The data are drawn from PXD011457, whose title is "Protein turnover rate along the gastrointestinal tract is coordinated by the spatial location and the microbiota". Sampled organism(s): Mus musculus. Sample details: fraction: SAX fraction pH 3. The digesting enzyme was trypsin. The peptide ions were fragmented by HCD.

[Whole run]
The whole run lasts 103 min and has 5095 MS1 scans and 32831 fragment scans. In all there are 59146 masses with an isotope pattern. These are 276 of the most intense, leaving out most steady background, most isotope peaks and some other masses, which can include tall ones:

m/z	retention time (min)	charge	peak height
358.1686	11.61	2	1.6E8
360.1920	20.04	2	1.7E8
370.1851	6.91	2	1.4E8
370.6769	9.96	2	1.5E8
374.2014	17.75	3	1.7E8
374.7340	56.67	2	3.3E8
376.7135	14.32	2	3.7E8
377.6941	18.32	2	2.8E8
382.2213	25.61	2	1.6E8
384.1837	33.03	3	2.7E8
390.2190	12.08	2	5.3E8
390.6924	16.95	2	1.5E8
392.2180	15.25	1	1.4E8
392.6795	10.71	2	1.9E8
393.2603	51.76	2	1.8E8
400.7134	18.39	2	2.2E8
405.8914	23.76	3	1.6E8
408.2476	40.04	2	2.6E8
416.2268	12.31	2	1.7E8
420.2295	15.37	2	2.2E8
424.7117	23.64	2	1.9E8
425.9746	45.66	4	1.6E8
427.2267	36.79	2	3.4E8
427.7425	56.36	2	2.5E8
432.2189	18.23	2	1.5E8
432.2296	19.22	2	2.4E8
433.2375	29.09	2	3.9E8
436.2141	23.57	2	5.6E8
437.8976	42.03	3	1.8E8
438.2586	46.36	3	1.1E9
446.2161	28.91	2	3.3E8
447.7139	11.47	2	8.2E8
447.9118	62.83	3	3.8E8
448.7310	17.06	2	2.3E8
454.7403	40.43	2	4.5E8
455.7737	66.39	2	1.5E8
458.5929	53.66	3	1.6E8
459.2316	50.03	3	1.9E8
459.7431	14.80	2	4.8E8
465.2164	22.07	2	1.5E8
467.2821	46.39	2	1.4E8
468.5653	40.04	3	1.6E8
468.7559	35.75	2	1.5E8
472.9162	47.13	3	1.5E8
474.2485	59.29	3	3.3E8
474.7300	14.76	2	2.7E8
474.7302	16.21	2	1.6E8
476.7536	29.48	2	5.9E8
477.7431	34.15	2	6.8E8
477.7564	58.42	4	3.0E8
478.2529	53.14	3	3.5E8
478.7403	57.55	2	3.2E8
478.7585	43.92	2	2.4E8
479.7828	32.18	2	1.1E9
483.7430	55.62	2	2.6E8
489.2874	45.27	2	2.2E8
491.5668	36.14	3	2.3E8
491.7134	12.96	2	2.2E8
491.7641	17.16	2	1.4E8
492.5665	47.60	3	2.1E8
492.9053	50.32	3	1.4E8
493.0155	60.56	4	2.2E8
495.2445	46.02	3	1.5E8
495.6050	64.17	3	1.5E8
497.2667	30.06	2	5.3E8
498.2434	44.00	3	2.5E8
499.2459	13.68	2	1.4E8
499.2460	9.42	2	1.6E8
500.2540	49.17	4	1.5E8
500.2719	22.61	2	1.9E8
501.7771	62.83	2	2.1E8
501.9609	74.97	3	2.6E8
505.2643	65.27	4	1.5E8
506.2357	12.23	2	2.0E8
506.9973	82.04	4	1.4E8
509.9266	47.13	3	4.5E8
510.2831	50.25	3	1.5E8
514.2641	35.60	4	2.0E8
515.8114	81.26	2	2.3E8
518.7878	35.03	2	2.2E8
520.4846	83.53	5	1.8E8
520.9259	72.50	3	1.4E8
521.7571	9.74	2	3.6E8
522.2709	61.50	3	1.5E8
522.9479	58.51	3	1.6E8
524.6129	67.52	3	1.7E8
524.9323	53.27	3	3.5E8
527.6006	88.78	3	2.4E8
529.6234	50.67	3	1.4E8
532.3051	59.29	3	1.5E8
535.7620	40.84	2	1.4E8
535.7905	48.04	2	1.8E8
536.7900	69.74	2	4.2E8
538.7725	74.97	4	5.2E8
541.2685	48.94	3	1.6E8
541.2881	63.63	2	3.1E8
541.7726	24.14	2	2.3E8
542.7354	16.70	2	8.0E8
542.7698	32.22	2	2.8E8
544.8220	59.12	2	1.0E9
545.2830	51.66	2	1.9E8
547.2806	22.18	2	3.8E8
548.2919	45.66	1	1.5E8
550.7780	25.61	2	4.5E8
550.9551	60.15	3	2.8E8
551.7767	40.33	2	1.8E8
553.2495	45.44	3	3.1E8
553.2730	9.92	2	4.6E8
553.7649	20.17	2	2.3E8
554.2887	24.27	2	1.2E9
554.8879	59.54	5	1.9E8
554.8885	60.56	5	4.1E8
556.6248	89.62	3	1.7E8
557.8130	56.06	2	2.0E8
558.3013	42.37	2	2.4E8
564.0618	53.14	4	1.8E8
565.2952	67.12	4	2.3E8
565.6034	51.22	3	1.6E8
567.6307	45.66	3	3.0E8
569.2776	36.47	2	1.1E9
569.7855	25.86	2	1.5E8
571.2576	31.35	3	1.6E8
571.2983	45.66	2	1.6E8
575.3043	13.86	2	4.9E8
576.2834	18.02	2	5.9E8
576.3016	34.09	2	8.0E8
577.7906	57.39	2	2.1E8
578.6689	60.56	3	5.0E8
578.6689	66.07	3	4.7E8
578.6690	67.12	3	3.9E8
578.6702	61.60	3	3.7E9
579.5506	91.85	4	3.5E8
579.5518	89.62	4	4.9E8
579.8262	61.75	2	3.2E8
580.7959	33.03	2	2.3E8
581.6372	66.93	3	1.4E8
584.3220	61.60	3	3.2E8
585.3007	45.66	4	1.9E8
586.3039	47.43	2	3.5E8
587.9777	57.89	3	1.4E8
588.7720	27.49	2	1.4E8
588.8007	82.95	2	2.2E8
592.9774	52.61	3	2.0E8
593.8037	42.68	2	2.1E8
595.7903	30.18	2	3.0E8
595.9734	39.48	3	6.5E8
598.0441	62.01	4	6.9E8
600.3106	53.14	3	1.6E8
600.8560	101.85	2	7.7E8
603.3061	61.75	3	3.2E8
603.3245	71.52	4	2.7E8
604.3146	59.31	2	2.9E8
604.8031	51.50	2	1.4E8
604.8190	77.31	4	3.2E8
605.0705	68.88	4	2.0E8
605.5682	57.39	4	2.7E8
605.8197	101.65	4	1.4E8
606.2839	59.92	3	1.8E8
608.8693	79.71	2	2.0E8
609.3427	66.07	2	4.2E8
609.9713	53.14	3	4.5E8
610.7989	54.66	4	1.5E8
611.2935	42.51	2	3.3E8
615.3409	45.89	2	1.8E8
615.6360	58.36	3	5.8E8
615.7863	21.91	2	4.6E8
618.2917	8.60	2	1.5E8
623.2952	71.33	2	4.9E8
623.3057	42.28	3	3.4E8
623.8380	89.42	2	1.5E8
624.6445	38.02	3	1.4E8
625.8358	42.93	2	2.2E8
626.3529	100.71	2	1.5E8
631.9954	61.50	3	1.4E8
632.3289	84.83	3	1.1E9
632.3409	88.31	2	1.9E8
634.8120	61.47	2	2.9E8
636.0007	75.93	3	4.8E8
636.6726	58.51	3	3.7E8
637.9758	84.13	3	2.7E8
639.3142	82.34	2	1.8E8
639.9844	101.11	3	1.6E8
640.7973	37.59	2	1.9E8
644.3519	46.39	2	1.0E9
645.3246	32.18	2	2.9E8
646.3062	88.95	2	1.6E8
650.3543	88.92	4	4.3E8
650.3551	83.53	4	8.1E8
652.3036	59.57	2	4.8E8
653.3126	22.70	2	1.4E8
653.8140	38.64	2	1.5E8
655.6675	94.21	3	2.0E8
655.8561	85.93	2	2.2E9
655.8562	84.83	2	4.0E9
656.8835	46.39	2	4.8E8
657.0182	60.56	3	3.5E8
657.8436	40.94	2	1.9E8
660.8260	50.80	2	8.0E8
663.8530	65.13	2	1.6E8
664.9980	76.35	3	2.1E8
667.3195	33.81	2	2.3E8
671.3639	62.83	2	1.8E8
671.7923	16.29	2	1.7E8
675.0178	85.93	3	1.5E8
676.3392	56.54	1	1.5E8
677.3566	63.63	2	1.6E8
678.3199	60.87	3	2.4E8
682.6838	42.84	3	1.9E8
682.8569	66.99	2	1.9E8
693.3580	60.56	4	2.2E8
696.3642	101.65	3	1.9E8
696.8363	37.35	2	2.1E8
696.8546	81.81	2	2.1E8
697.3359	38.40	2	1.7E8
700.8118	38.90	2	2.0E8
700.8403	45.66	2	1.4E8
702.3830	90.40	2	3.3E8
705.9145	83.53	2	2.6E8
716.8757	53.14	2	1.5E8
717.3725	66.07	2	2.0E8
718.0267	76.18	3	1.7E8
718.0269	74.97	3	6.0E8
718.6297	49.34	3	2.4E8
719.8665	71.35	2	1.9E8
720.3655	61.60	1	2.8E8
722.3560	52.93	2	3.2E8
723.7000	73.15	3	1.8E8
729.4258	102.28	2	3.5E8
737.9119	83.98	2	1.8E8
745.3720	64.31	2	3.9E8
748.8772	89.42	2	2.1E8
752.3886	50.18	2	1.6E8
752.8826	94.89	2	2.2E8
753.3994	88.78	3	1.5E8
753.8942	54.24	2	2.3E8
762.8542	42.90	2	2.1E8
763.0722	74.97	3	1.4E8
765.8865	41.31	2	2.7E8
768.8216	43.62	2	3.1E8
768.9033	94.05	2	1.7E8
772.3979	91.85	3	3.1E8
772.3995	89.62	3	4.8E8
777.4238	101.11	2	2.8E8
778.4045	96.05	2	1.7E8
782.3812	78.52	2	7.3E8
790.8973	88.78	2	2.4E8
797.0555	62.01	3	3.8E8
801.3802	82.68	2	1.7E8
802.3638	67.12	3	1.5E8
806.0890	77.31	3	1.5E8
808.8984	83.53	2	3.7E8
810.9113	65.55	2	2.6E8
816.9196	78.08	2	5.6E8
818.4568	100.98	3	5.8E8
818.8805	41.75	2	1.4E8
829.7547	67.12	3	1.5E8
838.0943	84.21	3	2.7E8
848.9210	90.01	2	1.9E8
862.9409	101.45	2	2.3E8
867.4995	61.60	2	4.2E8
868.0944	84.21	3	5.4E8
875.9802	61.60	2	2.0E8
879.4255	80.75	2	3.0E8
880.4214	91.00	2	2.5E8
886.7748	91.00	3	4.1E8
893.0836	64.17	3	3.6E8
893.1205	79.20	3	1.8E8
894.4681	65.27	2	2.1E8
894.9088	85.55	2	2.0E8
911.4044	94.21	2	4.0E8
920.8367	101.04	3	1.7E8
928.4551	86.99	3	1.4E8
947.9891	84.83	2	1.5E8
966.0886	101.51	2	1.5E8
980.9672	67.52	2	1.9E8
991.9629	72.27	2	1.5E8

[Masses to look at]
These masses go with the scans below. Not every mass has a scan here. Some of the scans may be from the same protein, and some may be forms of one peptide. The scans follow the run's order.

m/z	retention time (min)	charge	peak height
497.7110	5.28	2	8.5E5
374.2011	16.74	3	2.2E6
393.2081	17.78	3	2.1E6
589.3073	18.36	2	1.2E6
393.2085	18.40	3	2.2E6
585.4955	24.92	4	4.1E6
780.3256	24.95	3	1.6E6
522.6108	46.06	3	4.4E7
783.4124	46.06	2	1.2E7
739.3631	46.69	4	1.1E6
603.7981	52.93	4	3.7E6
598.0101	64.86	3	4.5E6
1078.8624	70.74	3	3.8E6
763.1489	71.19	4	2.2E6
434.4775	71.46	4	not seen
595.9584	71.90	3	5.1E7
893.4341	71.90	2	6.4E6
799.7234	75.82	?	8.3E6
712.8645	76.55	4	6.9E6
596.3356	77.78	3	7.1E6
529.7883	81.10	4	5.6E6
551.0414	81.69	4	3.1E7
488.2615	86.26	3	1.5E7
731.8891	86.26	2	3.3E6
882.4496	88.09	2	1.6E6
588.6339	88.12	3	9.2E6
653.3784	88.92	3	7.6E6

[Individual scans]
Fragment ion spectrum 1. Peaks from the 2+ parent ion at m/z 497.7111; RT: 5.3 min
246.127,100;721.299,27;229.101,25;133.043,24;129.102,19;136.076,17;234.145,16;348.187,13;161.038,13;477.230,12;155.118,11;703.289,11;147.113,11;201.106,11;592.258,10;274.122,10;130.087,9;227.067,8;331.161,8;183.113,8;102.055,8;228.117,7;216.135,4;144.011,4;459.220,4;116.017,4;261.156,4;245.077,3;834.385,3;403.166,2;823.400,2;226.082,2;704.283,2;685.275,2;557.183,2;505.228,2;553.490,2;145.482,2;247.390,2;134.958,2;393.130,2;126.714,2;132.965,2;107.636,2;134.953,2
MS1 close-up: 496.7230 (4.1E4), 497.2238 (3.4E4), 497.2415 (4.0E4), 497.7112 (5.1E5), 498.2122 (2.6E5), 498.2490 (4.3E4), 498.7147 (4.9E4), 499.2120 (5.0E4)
Ranking: {"C(cam)LEDENSK": "99%"}
Labelled peaks: 246.13 a2, 721.30 y6, 133.04 a1, 129.10 y1-H2O, 234.15 y2, 348.19 y3, 477.23 y4, 703.29 y6-H2O, 147.11 y1, 592.26 y5, 274.12 b2, 130.09 y1-NH3, 227.07 int. ED-H2O, 331.16 y3-NH3, 102.06 immonium E, 216.14 y2-H2O, 459.22 y4-H2O, 245.08 int. ED, 834.39 y7, 403.17 b3

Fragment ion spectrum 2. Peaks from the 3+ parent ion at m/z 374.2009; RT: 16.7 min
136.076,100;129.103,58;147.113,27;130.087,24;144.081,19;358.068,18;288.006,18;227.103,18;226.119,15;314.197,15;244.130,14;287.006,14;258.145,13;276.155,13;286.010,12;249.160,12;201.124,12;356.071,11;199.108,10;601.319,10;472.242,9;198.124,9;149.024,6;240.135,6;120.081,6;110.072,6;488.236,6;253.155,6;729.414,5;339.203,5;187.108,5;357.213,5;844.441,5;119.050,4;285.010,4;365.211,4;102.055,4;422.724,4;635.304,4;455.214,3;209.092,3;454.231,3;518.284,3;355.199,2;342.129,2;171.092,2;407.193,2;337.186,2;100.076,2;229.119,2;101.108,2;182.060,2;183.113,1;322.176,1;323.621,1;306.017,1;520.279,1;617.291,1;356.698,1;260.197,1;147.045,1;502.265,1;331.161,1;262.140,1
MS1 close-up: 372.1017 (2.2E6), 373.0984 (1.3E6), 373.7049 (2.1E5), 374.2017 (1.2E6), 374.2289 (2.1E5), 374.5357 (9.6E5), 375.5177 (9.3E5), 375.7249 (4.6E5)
Ranking: {"LYDKIDPEK": "99%"}
Labelled peaks: 136.08 immonium Y, 129.10 y1-H2O, 147.11 y1, 130.09 y1-NH3, 227.10 int. PE, 244.13 int. DK, 258.15 y2-H2O, 276.16 y2, 249.16 a2, 201.12 int. ID-CO, 199.11 int. PE-CO, 601.32 y5, 472.24 int. DKID, 488.24 y4, 729.41 y6, 187.11 y3(2+), 357.21 int. DKI, 844.44 y7, 365.21 y6(2+), 102.06 immonium E, 422.72 y7(2+), 455.21 int. IDPE, 209.09 int. PE-H2O, 355.20 y3-H2O, 342.13 int. DPE, 407.19 int. YDK, 229.12 int. ID, 101.11 immonium K, 520.28 b4, 356.70 y6-NH3(2+), 502.27 b4-H2O

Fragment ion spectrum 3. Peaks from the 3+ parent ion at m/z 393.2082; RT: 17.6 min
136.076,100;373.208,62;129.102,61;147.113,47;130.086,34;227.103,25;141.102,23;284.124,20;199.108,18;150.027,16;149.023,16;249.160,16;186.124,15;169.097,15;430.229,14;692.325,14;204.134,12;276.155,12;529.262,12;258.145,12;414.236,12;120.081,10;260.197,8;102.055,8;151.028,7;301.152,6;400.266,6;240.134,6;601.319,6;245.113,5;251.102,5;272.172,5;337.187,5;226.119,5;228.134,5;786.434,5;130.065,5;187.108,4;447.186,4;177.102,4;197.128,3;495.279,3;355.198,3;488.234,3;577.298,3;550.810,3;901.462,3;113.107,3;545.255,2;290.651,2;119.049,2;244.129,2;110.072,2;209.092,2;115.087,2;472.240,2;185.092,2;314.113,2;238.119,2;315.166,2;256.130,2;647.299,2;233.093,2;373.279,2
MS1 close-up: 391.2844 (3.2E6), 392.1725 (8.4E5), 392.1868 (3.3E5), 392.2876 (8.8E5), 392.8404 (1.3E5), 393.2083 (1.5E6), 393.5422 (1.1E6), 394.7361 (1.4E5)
Against scan 2, this peptide measures about 57.02 Da heavier. The peaks in common include that scan's y1, y2, y3(2+), y4 and y5. Moved by the same mass: scan 2's b4 to 577.30, y6 to 786.43, y7 to 901.46.
Ranking: {"LYDK(cam)IDPEK": "50%", "(cam)-LYDKIDPEK": "20%"}
The doubt is over which residue is modified.
Labelled peaks for the leading candidate: 136.08 immonium Y, 373.21 y3, 129.10 y1-H2O, 147.11 y1, 130.09 y1-NH3, 227.10 int. PE, 199.11 int. PE-CO, 249.16 a2, 276.16 y2, 529.26 int. DK(cam)ID, 258.15 y2-H2O, 414.24 int. DK(cam)I, 102.06 immonium E, 301.15 int. DK(cam), 601.32 y5, 786.43 y6, 187.11 y3(2+), 355.20 y3-H2O, 488.23 y4, 577.30 b4, 901.46 y7, 209.09 int. PE-H2O

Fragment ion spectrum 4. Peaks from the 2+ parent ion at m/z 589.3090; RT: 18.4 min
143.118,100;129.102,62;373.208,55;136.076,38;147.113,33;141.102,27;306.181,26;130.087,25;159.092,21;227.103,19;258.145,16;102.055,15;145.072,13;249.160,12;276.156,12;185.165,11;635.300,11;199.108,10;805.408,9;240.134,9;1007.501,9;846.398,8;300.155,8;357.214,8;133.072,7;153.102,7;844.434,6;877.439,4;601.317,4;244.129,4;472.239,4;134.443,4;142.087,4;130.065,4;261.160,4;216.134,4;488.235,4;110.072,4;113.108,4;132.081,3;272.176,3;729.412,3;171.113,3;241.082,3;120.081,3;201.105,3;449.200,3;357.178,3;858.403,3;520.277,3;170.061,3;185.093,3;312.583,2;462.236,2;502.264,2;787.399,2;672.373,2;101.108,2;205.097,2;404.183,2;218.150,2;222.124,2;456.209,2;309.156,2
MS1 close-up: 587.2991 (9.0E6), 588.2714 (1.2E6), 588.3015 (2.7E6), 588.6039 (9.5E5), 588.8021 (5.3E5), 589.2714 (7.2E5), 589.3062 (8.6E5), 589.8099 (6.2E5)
Relative to scan 2, this peptide measures about 57.02 Da heavier. Recurring here: scan 2's y1, y2, y4, y5, y6 and y7.
Ranking: {"(cam)-LYDKIDPEK": "90%"}
Labelled peaks: 143.12 a1, 129.10 y1-H2O, 373.21 y3, 136.08 immonium Y, 147.11 y1, 306.18 a2, 130.09 y1-NH3, 227.10 int. PE, 258.15 y2-H2O, 102.06 immonium E, 276.16 y2, 199.11 int. PE-CO, 805.41 b6, 1007.50 y8, 357.21 int. DKI, 844.43 y7, 601.32 y5, 244.13 int. DK, 472.24 int. DKID, 216.13 int. DK-CO, 488.24 y4, 729.41 y6, 171.11 b1, 449.20 b3, 520.28 int. YDKI, 787.40 b6-H2O, 672.37 b5-H2O, 101.11 immonium K

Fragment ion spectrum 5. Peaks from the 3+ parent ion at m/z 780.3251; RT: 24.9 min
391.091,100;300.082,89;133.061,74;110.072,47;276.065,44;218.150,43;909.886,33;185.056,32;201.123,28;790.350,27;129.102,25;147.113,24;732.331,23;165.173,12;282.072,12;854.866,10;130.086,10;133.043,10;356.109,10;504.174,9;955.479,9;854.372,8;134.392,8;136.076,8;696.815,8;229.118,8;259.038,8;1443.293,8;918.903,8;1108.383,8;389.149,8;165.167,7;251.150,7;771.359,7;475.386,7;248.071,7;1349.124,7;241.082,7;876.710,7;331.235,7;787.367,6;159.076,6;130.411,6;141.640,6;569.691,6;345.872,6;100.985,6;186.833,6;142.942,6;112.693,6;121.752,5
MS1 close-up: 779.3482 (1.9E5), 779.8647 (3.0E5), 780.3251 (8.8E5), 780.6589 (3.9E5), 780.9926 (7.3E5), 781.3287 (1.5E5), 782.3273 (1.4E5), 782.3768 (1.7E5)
Ranking: {"DC(cam)DLQEDAC(cam)YNC(cam)GRGGHIAK": "99%"}
Labelled peaks: 391.09 b3, 110.07 immonium H, 276.07 b2, 218.15 y2, 909.89 y16-NH3(2+), 201.12 y2-NH3, 129.10 y1-H2O, 147.11 y1, 732.33 y13(2+), 854.87 y15(2+)+i, 130.09 y1-NH3, 133.04 immonium C(cam), 504.17 b4, 955.48 y9, 854.37 y15(2+), 136.08 immonium Y, 696.82 y12(2+), 229.12 int. DL, 389.15 int. C(cam)DL, 251.15 int. HI, 248.07 a2, 331.24 y3

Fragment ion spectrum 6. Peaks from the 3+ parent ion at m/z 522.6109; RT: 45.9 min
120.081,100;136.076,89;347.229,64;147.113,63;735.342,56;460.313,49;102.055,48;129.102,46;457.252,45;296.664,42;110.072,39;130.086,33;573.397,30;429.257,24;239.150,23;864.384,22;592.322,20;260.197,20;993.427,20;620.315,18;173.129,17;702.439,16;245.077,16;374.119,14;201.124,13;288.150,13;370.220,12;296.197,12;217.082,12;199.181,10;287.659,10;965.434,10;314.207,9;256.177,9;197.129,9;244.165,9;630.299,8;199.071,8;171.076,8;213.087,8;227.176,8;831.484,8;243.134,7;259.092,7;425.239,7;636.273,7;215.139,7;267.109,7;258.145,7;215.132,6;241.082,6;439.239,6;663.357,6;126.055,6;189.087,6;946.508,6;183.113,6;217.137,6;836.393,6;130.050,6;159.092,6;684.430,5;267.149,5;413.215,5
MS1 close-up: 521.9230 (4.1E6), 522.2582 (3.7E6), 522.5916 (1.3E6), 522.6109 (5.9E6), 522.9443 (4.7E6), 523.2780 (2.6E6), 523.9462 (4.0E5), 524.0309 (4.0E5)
Ranking: {"VRNSYDEEIISLK": "99%"}
Labelled peaks: 120.08 b2-NH3(2+), 136.08 immonium Y, 347.23 y3, 147.11 y1, 735.34 b6, 460.31 y4, 102.06 immonium E, 129.10 y1-H2O, 457.25 b4, 130.09 y1-NH3, 573.40 y5, 429.26 a4, 239.15 b2-NH3, 864.38 b7, 592.32 a5, 260.20 y2, 993.43 b8, 620.32 b5, 173.13 int. IS-CO, 702.44 y6, 245.08 int. DE, 374.12 int. DEE, 201.12 int. IS, 370.22 b3, 296.20 int. IIS-H2O, 217.08 int. DE-CO, 199.18 int. II-CO, 965.43 a8, 314.21 int. IIS, 256.18 b2, 227.18 int. II, 831.48 y7, 243.13 int. EI, 259.09 int. EE, 215.14 int. EI-CO, 241.08 int. EE-H2O, 439.24 b4-H2O, 946.51 y8, 183.11 int. IS-H2O, 836.39 a7, 684.43 y6-H2O

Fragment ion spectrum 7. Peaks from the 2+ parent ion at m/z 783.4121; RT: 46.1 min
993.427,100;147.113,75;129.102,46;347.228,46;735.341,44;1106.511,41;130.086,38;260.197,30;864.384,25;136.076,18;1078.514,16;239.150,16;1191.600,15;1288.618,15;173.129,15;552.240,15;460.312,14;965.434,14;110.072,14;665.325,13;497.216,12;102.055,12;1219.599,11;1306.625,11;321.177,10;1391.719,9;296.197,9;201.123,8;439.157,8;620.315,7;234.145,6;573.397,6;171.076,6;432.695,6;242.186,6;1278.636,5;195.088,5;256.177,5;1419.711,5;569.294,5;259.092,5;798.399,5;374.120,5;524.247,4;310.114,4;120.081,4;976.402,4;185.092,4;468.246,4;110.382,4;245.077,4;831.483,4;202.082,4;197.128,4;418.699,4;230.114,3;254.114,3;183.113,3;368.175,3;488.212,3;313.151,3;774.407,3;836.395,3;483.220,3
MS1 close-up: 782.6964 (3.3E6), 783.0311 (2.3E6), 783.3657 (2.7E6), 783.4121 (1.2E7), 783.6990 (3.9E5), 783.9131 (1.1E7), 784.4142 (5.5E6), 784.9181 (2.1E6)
The same neutral mass as scan 6, at another charge and at about the same time. Shared peaks include that scan's b7, b8, y1, y2, y3, y4, y5 and y7.
Ranking: {"VRNSYDEEIISLK": "99%"}
Labelled peaks: 993.43 b8, 147.11 y1, 129.10 y1-H2O, 347.23 y3, 735.34 b6, 1106.51 b9, 130.09 y1-NH3, 260.20 y2, 864.38 b7, 136.08 immonium Y, 1078.51 a9, 239.15 b2-NH3, 1191.60 a10, 1288.62 b11-H2O, 173.13 int. IS-CO, 460.31 y4, 965.43 a8, 497.22 b8(2+), 102.06 immonium E, 1219.60 b10, 1306.63 b11, 1391.72 a12, 201.12 int. IS, 620.32 b5, 573.40 y5, 432.70 b7(2+), 242.19 y2-H2O, 1278.64 a11, 256.18 b2, 1419.71 b12, 259.09 int. EE, 374.12 int. DEE, 976.40 b8-NH3, 245.08 int. DE, 831.48 y7, 202.08 int. NS, 183.11 int. IS-H2O, 368.18 b6(2+), 488.21 b8-H2O(2+), 774.41 precursor-H2O(2+), 836.40 a7
Probable co-eluting peptide: HGDEIITSTTSNYETQTFSSK [z=3] - 195.09 b2, 234.15 y2, 310.11 b3, 321.18 y3, 439.16 b4, 468.25 y4, 552.24 b5, 569.29 y5, 665.33 b6, 798.40 y7

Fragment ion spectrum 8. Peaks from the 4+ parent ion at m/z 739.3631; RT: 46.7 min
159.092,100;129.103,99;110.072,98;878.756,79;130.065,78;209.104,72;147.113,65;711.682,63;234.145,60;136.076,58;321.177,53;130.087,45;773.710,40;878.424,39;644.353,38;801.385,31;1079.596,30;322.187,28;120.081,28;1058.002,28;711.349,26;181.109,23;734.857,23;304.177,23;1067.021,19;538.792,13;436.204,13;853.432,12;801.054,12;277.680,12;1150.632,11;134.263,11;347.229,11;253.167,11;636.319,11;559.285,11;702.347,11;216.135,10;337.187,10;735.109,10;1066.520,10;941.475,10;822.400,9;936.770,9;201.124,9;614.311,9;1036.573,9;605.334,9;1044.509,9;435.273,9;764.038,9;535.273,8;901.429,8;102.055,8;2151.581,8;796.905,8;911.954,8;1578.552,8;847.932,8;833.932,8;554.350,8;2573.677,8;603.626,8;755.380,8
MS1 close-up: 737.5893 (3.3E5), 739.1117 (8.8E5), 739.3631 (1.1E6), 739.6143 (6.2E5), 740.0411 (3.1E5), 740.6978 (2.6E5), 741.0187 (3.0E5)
Ranking: {"LRQRPYGSHRETQTEYEWTVDSSK as its M+1 isotope": "90%"}
Labelled peaks: 159.09 immonium W, 129.10 y1-H2O, 110.07 immonium H, 878.76 b21(3+)+i, 147.11 y1, 711.68 b17(3+)+i, 234.15 y2, 136.08 immonium Y, 321.18 y3, 130.09 y1-NH3, 878.42 b21(3+), 1058.00 b17-NH3(2+), 711.35 b17(3+), 734.86 precursor-NH3(4+), 1067.02 b17(2+)+i, 436.20 y4, 277.68 b4(2+), 253.17 b2-NH3, 636.32 y6, 216.14 y2-H2O, 735.11 precursor-NH3(4+)+i, 1066.52 b17(2+), 822.40 y7, 201.12 int. TV, 535.27 y5, 102.06 immonium E, 796.91 b13-NH3(2+), 911.95 b15-NH3(2+), 554.35 b4

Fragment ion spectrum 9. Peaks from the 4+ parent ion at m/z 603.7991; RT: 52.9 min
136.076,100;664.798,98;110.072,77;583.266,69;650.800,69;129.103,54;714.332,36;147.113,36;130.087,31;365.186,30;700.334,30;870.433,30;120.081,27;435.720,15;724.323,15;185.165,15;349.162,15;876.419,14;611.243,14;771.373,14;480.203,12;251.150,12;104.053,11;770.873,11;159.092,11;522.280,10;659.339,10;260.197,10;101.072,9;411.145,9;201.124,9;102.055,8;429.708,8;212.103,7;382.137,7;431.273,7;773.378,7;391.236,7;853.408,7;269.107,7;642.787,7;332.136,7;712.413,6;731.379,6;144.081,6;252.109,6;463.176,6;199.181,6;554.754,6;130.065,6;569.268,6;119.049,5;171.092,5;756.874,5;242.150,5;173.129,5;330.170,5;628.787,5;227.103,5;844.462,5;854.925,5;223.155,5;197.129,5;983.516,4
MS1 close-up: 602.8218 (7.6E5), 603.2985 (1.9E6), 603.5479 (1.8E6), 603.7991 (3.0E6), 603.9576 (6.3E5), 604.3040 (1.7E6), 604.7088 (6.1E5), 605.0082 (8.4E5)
Ranking: {"TARREDESYGYVLPNHMMLK as its M+2 isotope": "99%"}
Labelled peaks: 136.08 immonium Y, 664.80 b11(2+), 110.07 immonium H, 583.27 b10(2+), 129.10 y1-H2O, 714.33 b12(2+), 147.11 y1, 130.09 y1-NH3, 365.19 b6(2+), 870.43 y7, 435.72 y7(2+), 724.32 int. PNHMML, 349.16 int. PNH, 876.42 b15(2+), 611.24 int. PNHMM, 771.37 b13(2+)+i, 480.20 int. PNHM, 104.05 immonium M, 770.87 b13(2+), 522.28 y4, 659.34 y5, 260.20 y2, 102.06 immonium E, 429.71 b7(2+), 212.10 int. PN, 773.38 y6, 391.24 y3, 853.41 y7-NH3, 269.11 int. HM, 252.11 int. NH, 554.75 b9(2+), 330.17 y5(2+), 983.52 y8

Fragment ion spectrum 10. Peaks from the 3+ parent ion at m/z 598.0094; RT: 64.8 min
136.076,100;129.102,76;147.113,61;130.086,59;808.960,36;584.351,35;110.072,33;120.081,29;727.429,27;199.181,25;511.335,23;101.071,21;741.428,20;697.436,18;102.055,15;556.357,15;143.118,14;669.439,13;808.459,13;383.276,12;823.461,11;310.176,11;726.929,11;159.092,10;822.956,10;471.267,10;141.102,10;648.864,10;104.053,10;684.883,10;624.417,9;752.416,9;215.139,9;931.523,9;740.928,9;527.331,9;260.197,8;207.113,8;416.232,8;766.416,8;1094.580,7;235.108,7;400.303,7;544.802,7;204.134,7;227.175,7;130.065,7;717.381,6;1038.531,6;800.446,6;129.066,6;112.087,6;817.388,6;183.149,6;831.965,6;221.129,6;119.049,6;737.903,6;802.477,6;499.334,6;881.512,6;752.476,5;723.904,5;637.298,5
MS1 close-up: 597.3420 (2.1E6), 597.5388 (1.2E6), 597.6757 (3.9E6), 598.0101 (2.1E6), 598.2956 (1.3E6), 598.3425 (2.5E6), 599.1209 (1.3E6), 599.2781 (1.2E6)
Ranking: {"RLLQLQEQMRALYK as its M+2 isotope": "99%"}
Labelled peaks: 136.08 immonium Y, 129.10 y1-H2O, 147.11 y1, 130.09 y1-NH3, 808.96 y13-H2O(2+)+i, 511.34 b4, 101.07 immonium Q, 741.43 b12(2+)+i, 102.06 immonium E, 808.46 y13-H2O(2+), 383.28 b3, 310.18 y2, 648.86 b10(2+), 104.05 immonium M, 624.42 b5, 740.93 b12(2+), 1038.53 y8, 112.09 immonium R-NH3, 881.51 b7, 752.48 b6

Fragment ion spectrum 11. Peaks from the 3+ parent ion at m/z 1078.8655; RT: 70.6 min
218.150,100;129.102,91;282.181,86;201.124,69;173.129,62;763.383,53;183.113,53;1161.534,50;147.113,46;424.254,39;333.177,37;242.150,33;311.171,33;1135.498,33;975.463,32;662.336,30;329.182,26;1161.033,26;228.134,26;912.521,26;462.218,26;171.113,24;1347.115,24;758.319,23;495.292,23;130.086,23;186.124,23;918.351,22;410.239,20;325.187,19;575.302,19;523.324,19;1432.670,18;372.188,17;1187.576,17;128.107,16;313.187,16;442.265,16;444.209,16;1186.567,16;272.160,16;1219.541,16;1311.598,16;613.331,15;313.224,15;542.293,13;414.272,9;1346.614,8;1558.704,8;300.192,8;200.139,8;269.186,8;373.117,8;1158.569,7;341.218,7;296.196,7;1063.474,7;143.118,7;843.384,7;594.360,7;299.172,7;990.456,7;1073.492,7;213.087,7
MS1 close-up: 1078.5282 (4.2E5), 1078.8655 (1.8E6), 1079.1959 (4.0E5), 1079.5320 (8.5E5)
Ranking: {"VTVAGLAGKDPVQC(cam)SRDVMIC(cam)PDTSLEDAK as its M+2 isotope": "50%", "VTVAGLAGKDPVQ(deam)C(cam)SRDVMIC(cam)PDTSLEDAK as its M+1 isotope": "40%"}
Deamidation and a 13C precursor both add about 1 Da.
Labelled peaks for the leading candidate: 218.15 y2, 129.10 y1-H2O, 282.18 b3-H2O, 201.12 b2, 173.13 a2, 763.38 y7, 183.11 b2-H2O, 1161.53 y20(2+)+i, 147.11 y1, 333.18 y3, 242.15 int. AGL, 1135.50 y10, 975.46 y9, 662.34 y6, 329.18 int. TVAG, 1161.03 y20(2+), 228.13 int. VQ, 912.52 b10, 462.22 y4, 171.11 int. VA, 1347.12 y24(2+)+i, 130.09 y1-NH3, 186.12 int. GK, 410.24 b5-H2O, 325.19 int. PVQ, 575.30 y5, 523.32 b6-H2O, 372.19 int. AGKD, 313.19 int. AGLA, 444.21 y4-H2O, 272.16 int. TVA, 1346.61 y24(2+), 300.19 b3, 200.14 y2-H2O, 373.12 int. C(cam)PD, 341.22 int. VAGL, 143.12 int. VA-CO, 594.36 b7-H2O, 299.17 int. GLAG, 213.09 int. DP

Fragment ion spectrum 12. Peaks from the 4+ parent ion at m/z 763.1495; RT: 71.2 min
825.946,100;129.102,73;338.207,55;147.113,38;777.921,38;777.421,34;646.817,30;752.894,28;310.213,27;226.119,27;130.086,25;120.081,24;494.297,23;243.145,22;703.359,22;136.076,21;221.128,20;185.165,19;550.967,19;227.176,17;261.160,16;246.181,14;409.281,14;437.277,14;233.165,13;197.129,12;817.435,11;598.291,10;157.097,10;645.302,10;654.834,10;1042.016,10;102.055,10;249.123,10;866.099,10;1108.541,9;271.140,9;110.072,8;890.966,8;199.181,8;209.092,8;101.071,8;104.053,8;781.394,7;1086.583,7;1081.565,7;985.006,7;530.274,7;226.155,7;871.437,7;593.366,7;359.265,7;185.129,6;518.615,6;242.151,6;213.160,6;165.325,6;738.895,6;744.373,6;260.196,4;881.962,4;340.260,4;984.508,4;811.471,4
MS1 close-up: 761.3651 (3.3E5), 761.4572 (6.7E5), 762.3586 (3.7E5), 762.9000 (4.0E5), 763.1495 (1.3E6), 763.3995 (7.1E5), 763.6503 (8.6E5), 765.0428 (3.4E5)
Ranking: not identified

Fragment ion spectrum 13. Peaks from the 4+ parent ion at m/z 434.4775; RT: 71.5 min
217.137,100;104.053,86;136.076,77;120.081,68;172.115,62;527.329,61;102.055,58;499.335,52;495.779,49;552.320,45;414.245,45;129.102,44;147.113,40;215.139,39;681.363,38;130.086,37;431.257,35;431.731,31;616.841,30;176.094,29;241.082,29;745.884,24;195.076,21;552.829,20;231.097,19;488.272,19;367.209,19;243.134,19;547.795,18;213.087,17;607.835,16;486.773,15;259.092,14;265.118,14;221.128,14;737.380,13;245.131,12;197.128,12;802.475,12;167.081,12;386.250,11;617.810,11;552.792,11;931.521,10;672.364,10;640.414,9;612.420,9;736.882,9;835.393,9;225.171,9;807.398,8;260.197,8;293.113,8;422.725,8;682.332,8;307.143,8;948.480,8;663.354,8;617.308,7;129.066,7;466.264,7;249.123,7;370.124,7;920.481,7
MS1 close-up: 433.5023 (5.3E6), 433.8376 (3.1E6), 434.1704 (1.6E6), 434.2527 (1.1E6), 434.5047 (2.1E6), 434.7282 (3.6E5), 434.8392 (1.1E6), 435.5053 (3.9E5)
Ranking: {"MLEEELEAMRRSLK": "99%"}
Labelled peaks: 217.14 a2, 104.05 immonium M, 102.06 immonium E, 495.78 y8(2+), 552.32 y9(2+), 129.10 y1-H2O, 147.11 y1, 681.36 y11(2+), 130.09 y1-NH3, 431.26 y7(2+), 616.84 y10(2+), 745.88 y12(2+), 607.84 y10-H2O(2+), 486.77 y8-H2O(2+), 737.38 y12-H2O(2+)+i, 245.13 b2, 672.36 y11-H2O(2+), 736.88 y12-H2O(2+), 260.20 y2
Probable co-eluting peptide: RISGLIYEETRGVLK [z=4] - 414.25 b4, 527.33 b5, 640.41 b6, 802.48 y7, 931.52 y8

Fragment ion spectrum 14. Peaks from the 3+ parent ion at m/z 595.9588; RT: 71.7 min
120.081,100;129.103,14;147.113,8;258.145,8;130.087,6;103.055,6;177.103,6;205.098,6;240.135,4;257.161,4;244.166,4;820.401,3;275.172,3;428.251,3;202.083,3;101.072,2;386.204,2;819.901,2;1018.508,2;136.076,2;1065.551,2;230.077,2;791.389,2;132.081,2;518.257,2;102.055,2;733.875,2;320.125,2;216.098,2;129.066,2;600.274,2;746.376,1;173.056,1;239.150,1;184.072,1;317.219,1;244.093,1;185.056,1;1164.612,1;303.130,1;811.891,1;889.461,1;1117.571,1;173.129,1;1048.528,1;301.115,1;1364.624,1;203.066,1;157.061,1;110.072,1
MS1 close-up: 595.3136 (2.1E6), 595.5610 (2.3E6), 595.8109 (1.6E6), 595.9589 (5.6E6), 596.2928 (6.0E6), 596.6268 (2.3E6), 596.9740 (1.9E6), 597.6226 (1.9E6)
Ranking: {"FGDSNTVMRFLNEQK": "99%"}
Labelled peaks: 120.08 immonium F, 129.10 y1-H2O, 147.11 y1, 258.15 y2-NH3, 130.09 y1-NH3, 177.10 a2, 205.10 b2, 257.16 y2-H2O, 820.40 y14(2+)+i, 275.17 y2, 202.08 int. SN, 101.07 immonium Q, 386.20 y3-H2O, 819.90 y14(2+), 1065.55 y8, 791.39 y13(2+), 518.26 y4, 102.06 immonium E, 733.88 y12(2+), 320.13 b3, 216.10 int. NT, 173.06 int. GD, 184.07 int. SN-H2O, 244.09 int. NE, 185.06 int. DS-H2O, 1164.61 y9, 303.13 int. SNT, 1048.53 y8-NH3, 203.07 int. DS

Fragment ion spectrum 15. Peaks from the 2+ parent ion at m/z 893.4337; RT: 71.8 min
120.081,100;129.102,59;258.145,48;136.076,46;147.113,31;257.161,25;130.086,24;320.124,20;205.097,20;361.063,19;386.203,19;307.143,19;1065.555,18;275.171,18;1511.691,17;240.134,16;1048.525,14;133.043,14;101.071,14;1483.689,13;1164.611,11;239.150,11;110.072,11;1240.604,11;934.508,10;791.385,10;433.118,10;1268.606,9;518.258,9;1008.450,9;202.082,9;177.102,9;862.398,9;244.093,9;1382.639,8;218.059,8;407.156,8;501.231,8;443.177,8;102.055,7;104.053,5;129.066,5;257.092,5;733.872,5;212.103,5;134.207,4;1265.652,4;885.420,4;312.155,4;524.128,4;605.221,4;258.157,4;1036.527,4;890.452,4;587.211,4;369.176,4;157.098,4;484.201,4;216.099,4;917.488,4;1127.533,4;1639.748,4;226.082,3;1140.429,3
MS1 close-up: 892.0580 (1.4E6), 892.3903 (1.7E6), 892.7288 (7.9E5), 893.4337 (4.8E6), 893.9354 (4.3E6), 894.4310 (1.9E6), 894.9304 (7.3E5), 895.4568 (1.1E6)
The same neutral mass as scan 14, in a different charge state and at about the same time. The peaks in common include that scan's b3, y1, y2, y4, y8, y9, y12(2+) and y13(2+).
Ranking: {"FGDSNTVMRFLNEQK": "99%"}
Labelled peaks: 120.08 immonium F, 129.10 y1-H2O, 258.15 y2-NH3, 147.11 y1, 257.16 y2-H2O, 130.09 y1-NH3, 320.12 b3, 205.10 b2, 386.20 y3-H2O, 1065.56 y8, 275.17 y2, 1511.69 b13, 1048.53 y8-NH3, 101.07 immonium Q, 1483.69 a13, 1164.61 y9, 1240.60 a11, 934.51 y7, 791.39 y13(2+), 1268.61 b11, 518.26 y4, 1008.45 b9, 202.08 int. SN, 177.10 a2, 244.09 int. NE, 1382.64 b12, 407.16 b4, 501.23 y4-NH3, 102.06 immonium E, 104.05 immonium M, 733.87 y12(2+), 1265.65 y10, 605.22 b6-NH3, 216.10 int. NT, 917.49 y7-NH3, 1639.75 b14, 226.08 int. NE-H2O

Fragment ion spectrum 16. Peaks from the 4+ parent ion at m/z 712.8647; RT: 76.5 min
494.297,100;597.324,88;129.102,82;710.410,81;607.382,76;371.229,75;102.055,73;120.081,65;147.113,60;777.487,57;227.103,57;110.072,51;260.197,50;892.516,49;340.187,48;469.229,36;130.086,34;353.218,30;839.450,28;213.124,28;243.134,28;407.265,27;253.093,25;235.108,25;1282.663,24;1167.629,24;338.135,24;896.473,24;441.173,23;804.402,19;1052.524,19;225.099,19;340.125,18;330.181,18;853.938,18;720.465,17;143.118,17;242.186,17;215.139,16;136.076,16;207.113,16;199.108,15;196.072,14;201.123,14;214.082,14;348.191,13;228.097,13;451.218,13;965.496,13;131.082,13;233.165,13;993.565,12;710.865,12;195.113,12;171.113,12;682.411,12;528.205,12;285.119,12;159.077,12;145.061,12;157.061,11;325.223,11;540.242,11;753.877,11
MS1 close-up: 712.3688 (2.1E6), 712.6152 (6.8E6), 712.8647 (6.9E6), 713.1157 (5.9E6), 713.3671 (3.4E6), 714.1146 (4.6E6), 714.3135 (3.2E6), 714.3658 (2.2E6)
Ranking: unknown
Some peaks fit a peptide that may have been co-isolated: KIEPELEGSSAVTSHDSSTNGLISFIK [z=4] - 147.11 y1, 242.19 b2, 260.20 y2, 371.23 b3, 407.27 y3, 494.30 y4, 597.32 b5, 607.38 y5, 710.41 b6, 720.47 y6, 777.49 y7, 839.45 b7, 896.47 b8

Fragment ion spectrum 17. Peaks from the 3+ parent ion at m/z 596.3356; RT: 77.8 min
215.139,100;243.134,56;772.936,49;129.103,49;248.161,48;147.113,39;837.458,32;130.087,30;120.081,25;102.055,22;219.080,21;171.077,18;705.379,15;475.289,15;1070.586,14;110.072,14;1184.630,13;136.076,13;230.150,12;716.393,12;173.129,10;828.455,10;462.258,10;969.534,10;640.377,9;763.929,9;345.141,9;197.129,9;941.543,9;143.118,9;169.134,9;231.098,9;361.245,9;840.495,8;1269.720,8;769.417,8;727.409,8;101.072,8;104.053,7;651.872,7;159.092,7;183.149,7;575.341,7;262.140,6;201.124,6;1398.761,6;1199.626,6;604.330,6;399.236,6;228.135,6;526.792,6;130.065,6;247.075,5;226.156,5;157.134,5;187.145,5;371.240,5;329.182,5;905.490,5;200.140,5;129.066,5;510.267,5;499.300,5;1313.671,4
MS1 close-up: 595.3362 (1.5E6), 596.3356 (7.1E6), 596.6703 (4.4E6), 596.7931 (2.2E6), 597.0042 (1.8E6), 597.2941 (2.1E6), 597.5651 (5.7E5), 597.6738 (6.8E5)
Ranking: {"IEIERLQSLTENLTK": "99%"}
Labelled peaks: 215.14 a2, 243.13 b2, 772.94 y13(2+), 129.10 y1-H2O, 248.16 y2, 147.11 y1, 837.46 y14(2+), 130.09 y1-NH3, 102.06 immonium E, 705.38 y6, 475.29 y4, 230.15 y2-H2O, 716.39 y12(2+), 173.13 int. SL-CO, 828.46 y14-H2O(2+), 969.53 b8, 763.93 y13-H2O(2+), 345.14 int. TEN, 941.54 a8, 231.10 int. TE, 361.25 y3, 101.07 immonium Q, 651.87 y11(2+), 201.12 int. SL, 604.33 y5, 399.24 int. IER, 228.14 int. NL, 329.18 int. LQS, 905.49 y8, 200.14 int. NL-CO

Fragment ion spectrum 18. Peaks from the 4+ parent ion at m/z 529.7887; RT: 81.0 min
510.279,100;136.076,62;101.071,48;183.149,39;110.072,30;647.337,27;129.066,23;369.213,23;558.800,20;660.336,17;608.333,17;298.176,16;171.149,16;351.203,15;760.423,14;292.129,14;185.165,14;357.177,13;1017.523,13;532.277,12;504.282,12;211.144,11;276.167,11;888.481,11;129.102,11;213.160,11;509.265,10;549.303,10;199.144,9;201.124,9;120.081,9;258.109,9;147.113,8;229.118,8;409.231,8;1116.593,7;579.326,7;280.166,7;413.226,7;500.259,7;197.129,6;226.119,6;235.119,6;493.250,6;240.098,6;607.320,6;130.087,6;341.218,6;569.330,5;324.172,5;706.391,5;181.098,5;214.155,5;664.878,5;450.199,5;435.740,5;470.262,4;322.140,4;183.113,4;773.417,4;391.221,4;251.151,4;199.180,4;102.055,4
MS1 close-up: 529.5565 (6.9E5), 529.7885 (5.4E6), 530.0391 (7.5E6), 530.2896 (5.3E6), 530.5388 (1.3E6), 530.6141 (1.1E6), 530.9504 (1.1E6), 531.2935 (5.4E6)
Ranking: {"GAPISAYQIVVEQLHPHRT": "99%"}
Labelled peaks: 510.28 y4, 136.08 immonium Y, 101.07 a2, 183.15 int. PI-CO, 110.07 immonium H, 647.34 y5, 129.07 b2, 369.21 int. APIS, 558.80 y9(2+), 660.34 b7, 608.33 y10(2+), 298.18 int. PIS, 171.15 int. VV-CO, 760.42 y6, 292.13 int. YQ, 185.17 int. IV-CO, 357.18 int. VEQ, 1017.52 y8, 532.28 int. PISAY, 504.28 int. YQIV, 211.14 int. PI, 276.17 y2, 888.48 y7, 213.16 int. IV, 509.27 y8(2+), 199.14 int. VV, 201.12 int. IS, 258.11 int. EQ, 229.12 int. VE, 1116.59 y9, 280.17 int. PIS-H2O, 413.23 y3, 500.26 y8-H2O(2+), 226.12 b3, 235.12 int. HP, 493.25 y4-NH3, 240.10 int. EQ-H2O, 341.22 int. QIV, 324.17 y5(2+), 664.88 y11(2+), 450.20 int. SAYQ, 435.74 y7-H2O(2+), 470.26 int. VEQL, 322.14 int. SAY, 183.11 int. IS-H2O, 391.22 int. PHR, 251.15 int. LH, 102.06 y1-H2O

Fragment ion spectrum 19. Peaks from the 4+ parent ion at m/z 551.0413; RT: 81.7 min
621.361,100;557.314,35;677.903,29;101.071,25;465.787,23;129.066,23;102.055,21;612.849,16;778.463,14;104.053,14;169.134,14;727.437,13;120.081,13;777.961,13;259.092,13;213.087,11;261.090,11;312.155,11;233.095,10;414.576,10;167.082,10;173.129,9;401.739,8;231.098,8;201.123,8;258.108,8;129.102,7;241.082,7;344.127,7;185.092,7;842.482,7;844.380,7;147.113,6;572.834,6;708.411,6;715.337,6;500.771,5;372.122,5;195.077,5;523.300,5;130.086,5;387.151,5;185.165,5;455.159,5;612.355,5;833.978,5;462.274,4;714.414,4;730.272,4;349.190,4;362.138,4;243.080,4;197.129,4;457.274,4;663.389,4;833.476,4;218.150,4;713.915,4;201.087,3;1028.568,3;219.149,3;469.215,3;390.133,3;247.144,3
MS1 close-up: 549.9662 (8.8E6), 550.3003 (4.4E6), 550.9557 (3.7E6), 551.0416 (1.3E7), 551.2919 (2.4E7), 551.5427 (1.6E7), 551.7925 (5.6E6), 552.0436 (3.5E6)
Ranking: {"GAEEMETVIPVDVMRRAGIK": "99%"}
Labelled peaks: 621.36 y11(2+), 677.90 y12(2+), 101.07 a2, 465.79 y8(2+), 129.07 b2, 102.06 immonium E, 612.85 y11-NH3(2+), 778.46 y14(2+)+i, 104.05 immonium M, 169.13 int. PV-CO, 727.44 y13(2+), 777.96 y14(2+), 259.09 int. EE, 213.09 int. ET-H2O, 261.09 int. EM, 312.16 int. PVD, 233.10 int. EM-CO, 414.58 y11(3+), 173.13 int. TV-CO, 231.10 int. ET, 201.12 int. TV, 258.11 b3, 129.10 y1-H2O, 241.08 int. EE-H2O, 344.13 int. MET-H2O, 842.48 y15(2+), 147.11 y1, 572.83 y10(2+), 372.12 int. EEM-H2O, 523.30 y9(2+), 130.09 y1-NH3, 387.15 b4, 612.36 y11-H2O(2+), 833.98 y15-H2O(2+)+i, 730.27 b7-H2O, 362.14 int. MET, 243.08 int. EM-H2O, 197.13 int. PV, 457.27 y8-NH3(2+), 833.48 y15-H2O(2+), 201.09 int. AE, 1028.57 y9-NH3, 390.13 int. EEM

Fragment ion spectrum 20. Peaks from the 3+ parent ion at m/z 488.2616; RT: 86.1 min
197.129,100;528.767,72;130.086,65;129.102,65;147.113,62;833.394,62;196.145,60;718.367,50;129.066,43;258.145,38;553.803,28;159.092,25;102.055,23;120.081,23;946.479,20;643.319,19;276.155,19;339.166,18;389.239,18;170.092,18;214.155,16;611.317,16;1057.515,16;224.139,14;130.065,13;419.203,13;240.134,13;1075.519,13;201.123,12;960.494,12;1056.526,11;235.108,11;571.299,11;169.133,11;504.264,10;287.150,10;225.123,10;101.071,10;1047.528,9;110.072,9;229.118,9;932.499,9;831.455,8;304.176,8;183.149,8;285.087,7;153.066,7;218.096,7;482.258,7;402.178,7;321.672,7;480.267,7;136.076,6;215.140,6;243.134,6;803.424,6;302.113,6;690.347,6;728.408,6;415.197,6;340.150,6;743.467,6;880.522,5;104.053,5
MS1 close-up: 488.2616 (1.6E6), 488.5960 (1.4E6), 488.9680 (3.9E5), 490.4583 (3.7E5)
Ranking: {"QIDFRLWDLEK": "99%"}
Labelled peaks: 528.77 b8-H2O(2+), 130.09 y1-NH3, 129.10 y1-H2O, 147.11 y1, 258.15 y2-H2O, 553.80 y8(2+), 159.09 immonium W, 102.06 immonium E, 120.08 immonium F, 643.32 b5-NH3, 276.16 y2, 339.17 b3-H2O, 389.24 y3, 214.16 a2, 611.32 y9(2+), 1057.52 b8-NH3, 224.14 b2-H2O, 419.20 int. DFR, 201.12 int. ID-CO, 1056.53 b8-H2O, 571.30 int. RLWD, 504.26 y4, 225.12 b2-NH3, 101.07 a1, 229.12 int. ID, 304.18 int. FR, 482.26 precursor-H2O(3+), 321.67 b5-H2O(2+), 215.14 int. LE-CO, 243.13 int. LE, 803.42 y6, 302.11 int. WD, 690.35 y5, 415.20 int. LWD, 340.15 b3-NH3

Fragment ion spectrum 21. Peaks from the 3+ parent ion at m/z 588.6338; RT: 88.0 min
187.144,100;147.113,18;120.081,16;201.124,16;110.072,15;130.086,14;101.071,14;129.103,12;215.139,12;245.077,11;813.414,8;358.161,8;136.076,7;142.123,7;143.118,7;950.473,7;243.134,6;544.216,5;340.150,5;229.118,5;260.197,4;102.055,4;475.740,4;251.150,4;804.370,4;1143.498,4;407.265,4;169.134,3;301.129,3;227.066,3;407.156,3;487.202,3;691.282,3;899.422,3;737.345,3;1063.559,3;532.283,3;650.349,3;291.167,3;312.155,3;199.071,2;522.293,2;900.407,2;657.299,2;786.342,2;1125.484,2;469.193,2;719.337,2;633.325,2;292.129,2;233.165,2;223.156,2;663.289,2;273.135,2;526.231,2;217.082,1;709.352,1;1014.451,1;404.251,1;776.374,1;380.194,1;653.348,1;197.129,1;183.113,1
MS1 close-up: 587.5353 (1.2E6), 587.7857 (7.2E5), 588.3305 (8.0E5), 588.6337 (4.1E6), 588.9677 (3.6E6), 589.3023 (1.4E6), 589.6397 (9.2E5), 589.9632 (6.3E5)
Ranking: {"TIEDLELHYQDFIK": "99%"}
Labelled peaks: 187.14 a2, 147.11 y1, 120.08 immonium F, 201.12 int. DL-CO, 110.07 immonium H, 130.09 y1-NH3, 101.07 immonium Q, 129.10 y1-H2O, 215.14 b2, 245.08 int. ED, 813.41 y6, 358.16 int. IED, 136.08 immonium Y, 950.47 y7, 243.13 int. IE, 544.22 int. HYQD, 340.15 int. IED-H2O, 229.12 int. DL, 260.20 y2, 102.06 immonium E, 475.74 y7(2+), 251.15 int. LH, 407.27 y3, 301.13 int. HY, 227.07 int. ED-H2O, 407.16 int. YQD, 487.20 int. EDLE, 1063.56 y8, 532.28 y8(2+), 650.35 y5, 522.29 y4, 633.33 y5-NH3, 292.13 int. YQ, 223.16 int. LH-CO, 273.14 int. HY-CO, 217.08 int. ED-CO, 380.19 int. ELH, 653.35 y10(2+), 197.13 b2-H2O

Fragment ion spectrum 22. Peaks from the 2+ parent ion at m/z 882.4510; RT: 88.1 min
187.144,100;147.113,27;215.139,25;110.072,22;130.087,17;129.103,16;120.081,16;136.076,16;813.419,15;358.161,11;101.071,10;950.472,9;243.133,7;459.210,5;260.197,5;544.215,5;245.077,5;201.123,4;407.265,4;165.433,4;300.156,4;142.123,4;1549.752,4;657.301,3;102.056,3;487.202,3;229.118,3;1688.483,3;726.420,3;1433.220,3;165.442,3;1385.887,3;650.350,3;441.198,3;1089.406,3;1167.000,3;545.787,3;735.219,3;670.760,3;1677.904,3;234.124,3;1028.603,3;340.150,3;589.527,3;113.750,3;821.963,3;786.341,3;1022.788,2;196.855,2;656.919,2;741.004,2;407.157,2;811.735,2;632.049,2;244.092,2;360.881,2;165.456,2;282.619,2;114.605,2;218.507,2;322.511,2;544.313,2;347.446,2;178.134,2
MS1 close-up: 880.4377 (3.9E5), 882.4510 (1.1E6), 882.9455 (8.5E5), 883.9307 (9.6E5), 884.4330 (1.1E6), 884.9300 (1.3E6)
The same neutral mass as scan 21, at another charge and at about the same time. Shared peaks include scan 21's b2, y1, y2, y3, y5, y6 and y7.
Ranking: {"TIEDLELHYQDFIK": "99%"}
Labelled peaks: 187.14 a2, 147.11 y1, 215.14 b2, 110.07 immonium H, 130.09 y1-NH3, 129.10 y1-H2O, 120.08 immonium F, 136.08 immonium Y, 813.42 y6, 358.16 int. IED, 101.07 immonium Q, 950.47 y7, 243.13 int. IE, 459.21 b4, 260.20 y2, 544.22 int. HYQD, 245.08 int. ED, 201.12 int. DL-CO, 407.27 y3, 1549.75 y12, 102.06 immonium E, 487.20 int. EDLE, 229.12 int. DL, 650.35 y5, 441.20 b4-H2O, 340.15 int. IED-H2O, 407.16 int. YQD, 244.09 int. QD

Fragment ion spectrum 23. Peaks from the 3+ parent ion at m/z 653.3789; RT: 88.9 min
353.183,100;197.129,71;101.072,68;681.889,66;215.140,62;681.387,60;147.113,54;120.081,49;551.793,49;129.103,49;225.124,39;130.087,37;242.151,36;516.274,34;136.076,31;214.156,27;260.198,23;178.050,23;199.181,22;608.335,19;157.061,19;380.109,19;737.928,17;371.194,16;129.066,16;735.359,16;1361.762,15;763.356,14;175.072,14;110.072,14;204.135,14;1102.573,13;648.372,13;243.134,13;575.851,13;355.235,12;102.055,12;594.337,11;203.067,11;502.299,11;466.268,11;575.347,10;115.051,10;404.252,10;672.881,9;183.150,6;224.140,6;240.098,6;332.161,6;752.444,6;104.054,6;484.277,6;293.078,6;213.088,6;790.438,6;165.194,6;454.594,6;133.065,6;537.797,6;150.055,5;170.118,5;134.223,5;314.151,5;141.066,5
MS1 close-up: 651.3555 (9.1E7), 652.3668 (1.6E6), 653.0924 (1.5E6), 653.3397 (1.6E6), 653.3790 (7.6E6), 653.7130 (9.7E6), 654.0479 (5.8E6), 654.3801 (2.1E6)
Ranking: {"ELQLIPDQLRHLGNAIK": "99%"}
Labelled peaks: 353.18 b3-H2O, 101.07 immonium Q, 681.89 y12(2+)+i, 215.14 a2, 681.39 y12(2+), 147.11 y1, 129.10 y1-H2O, 225.12 b2-H2O, 130.09 y1-NH3, 260.20 y2, 737.93 y13(2+), 371.19 b3, 1361.76 y12, 110.07 immonium H, 243.13 b2, 575.85 y10(2+)+i, 355.24 int. LQL, 102.06 a1, 502.30 y5, 466.27 b4-H2O, 575.35 y10(2+), 752.44 y7, 484.28 b4

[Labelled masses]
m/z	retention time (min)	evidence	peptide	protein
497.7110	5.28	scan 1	C(cam)LEDENSK	Dsp
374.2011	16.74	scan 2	LYDKIDPEK	Ndufab1
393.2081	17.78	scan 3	LYDK(cam)IDPEK (uncertain)	Ndufab1, if the peptide is right
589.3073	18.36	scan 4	(cam)-LYDKIDPEK	Ndufab1
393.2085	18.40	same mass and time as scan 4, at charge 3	(cam)-LYDKIDPEK	Ndufab1
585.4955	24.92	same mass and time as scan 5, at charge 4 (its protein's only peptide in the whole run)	DC(cam)DLQEDAC(cam)YNC(cam)GRGGHIAK	a variant or close relative of Cnbp (rests on one peptide)
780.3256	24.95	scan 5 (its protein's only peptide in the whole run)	DC(cam)DLQEDAC(cam)YNC(cam)GRGGHIAK	a variant or close relative of Cnbp (rests on one peptide)
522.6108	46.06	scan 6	VRNSYDEEIISLK	Dsp
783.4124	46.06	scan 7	VRNSYDEEIISLK	Dsp
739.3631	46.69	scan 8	LRQRPYGSHRETQTEYEWTVDSSK as its M+1 isotope	Dsp
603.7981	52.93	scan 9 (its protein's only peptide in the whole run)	TARREDESYGYVLPNHMMLK as its M+2 isotope	Exosc10 (rests on one peptide)
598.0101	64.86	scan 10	RLLQLQEQMRALYK as its M+2 isotope	Dsp
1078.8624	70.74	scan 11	VTVAGLAGKDPVQC(cam)SRDVMIC(cam)PDTSLEDAK as its M+2 isotope (uncertain)	Park7
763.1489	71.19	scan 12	unassigned	-
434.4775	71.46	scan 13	MLEEELEAMRRSLK	Dsp
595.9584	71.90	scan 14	FGDSNTVMRFLNEQK	Dsp
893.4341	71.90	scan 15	FGDSNTVMRFLNEQK	Dsp
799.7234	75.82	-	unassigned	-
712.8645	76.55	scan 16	unassigned	-
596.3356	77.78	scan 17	IEIERLQSLTENLTK	Dsp
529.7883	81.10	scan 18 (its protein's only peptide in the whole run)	GAPISAYQIVVEQLHPHRT	Ptprk (rests on one peptide)
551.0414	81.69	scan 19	GAEEMETVIPVDVMRRAGIK	Park7
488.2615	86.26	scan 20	QIDFRLWDLEK	Dsp
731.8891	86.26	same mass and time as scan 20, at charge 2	QIDFRLWDLEK	Dsp
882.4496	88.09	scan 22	TIEDLELHYQDFIK	Dsp
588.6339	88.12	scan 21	TIEDLELHYQDFIK	Dsp
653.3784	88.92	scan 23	ELQLIPDQLRHLGNAIK	Nup88

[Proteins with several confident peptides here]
- Scans 1, 6, 7, 8, 10, 13, 14, 15, 17, 20, 21 and 22: 9 peptides of Desmoplakin (Dsp, E9Q557). These scans cover residues 153-166, 591-604, 885-895, 929-943, 1363-1375, 1511-1518, 1605-1618, 1713-1727 and 1954-1977 of its 2883 residues.
- Scans 11 and 19: 2 peptides of Parkinson disease protein 7 homolog (Park7, Q99LX0). These scans cover residues 13-62 of its 189 residues.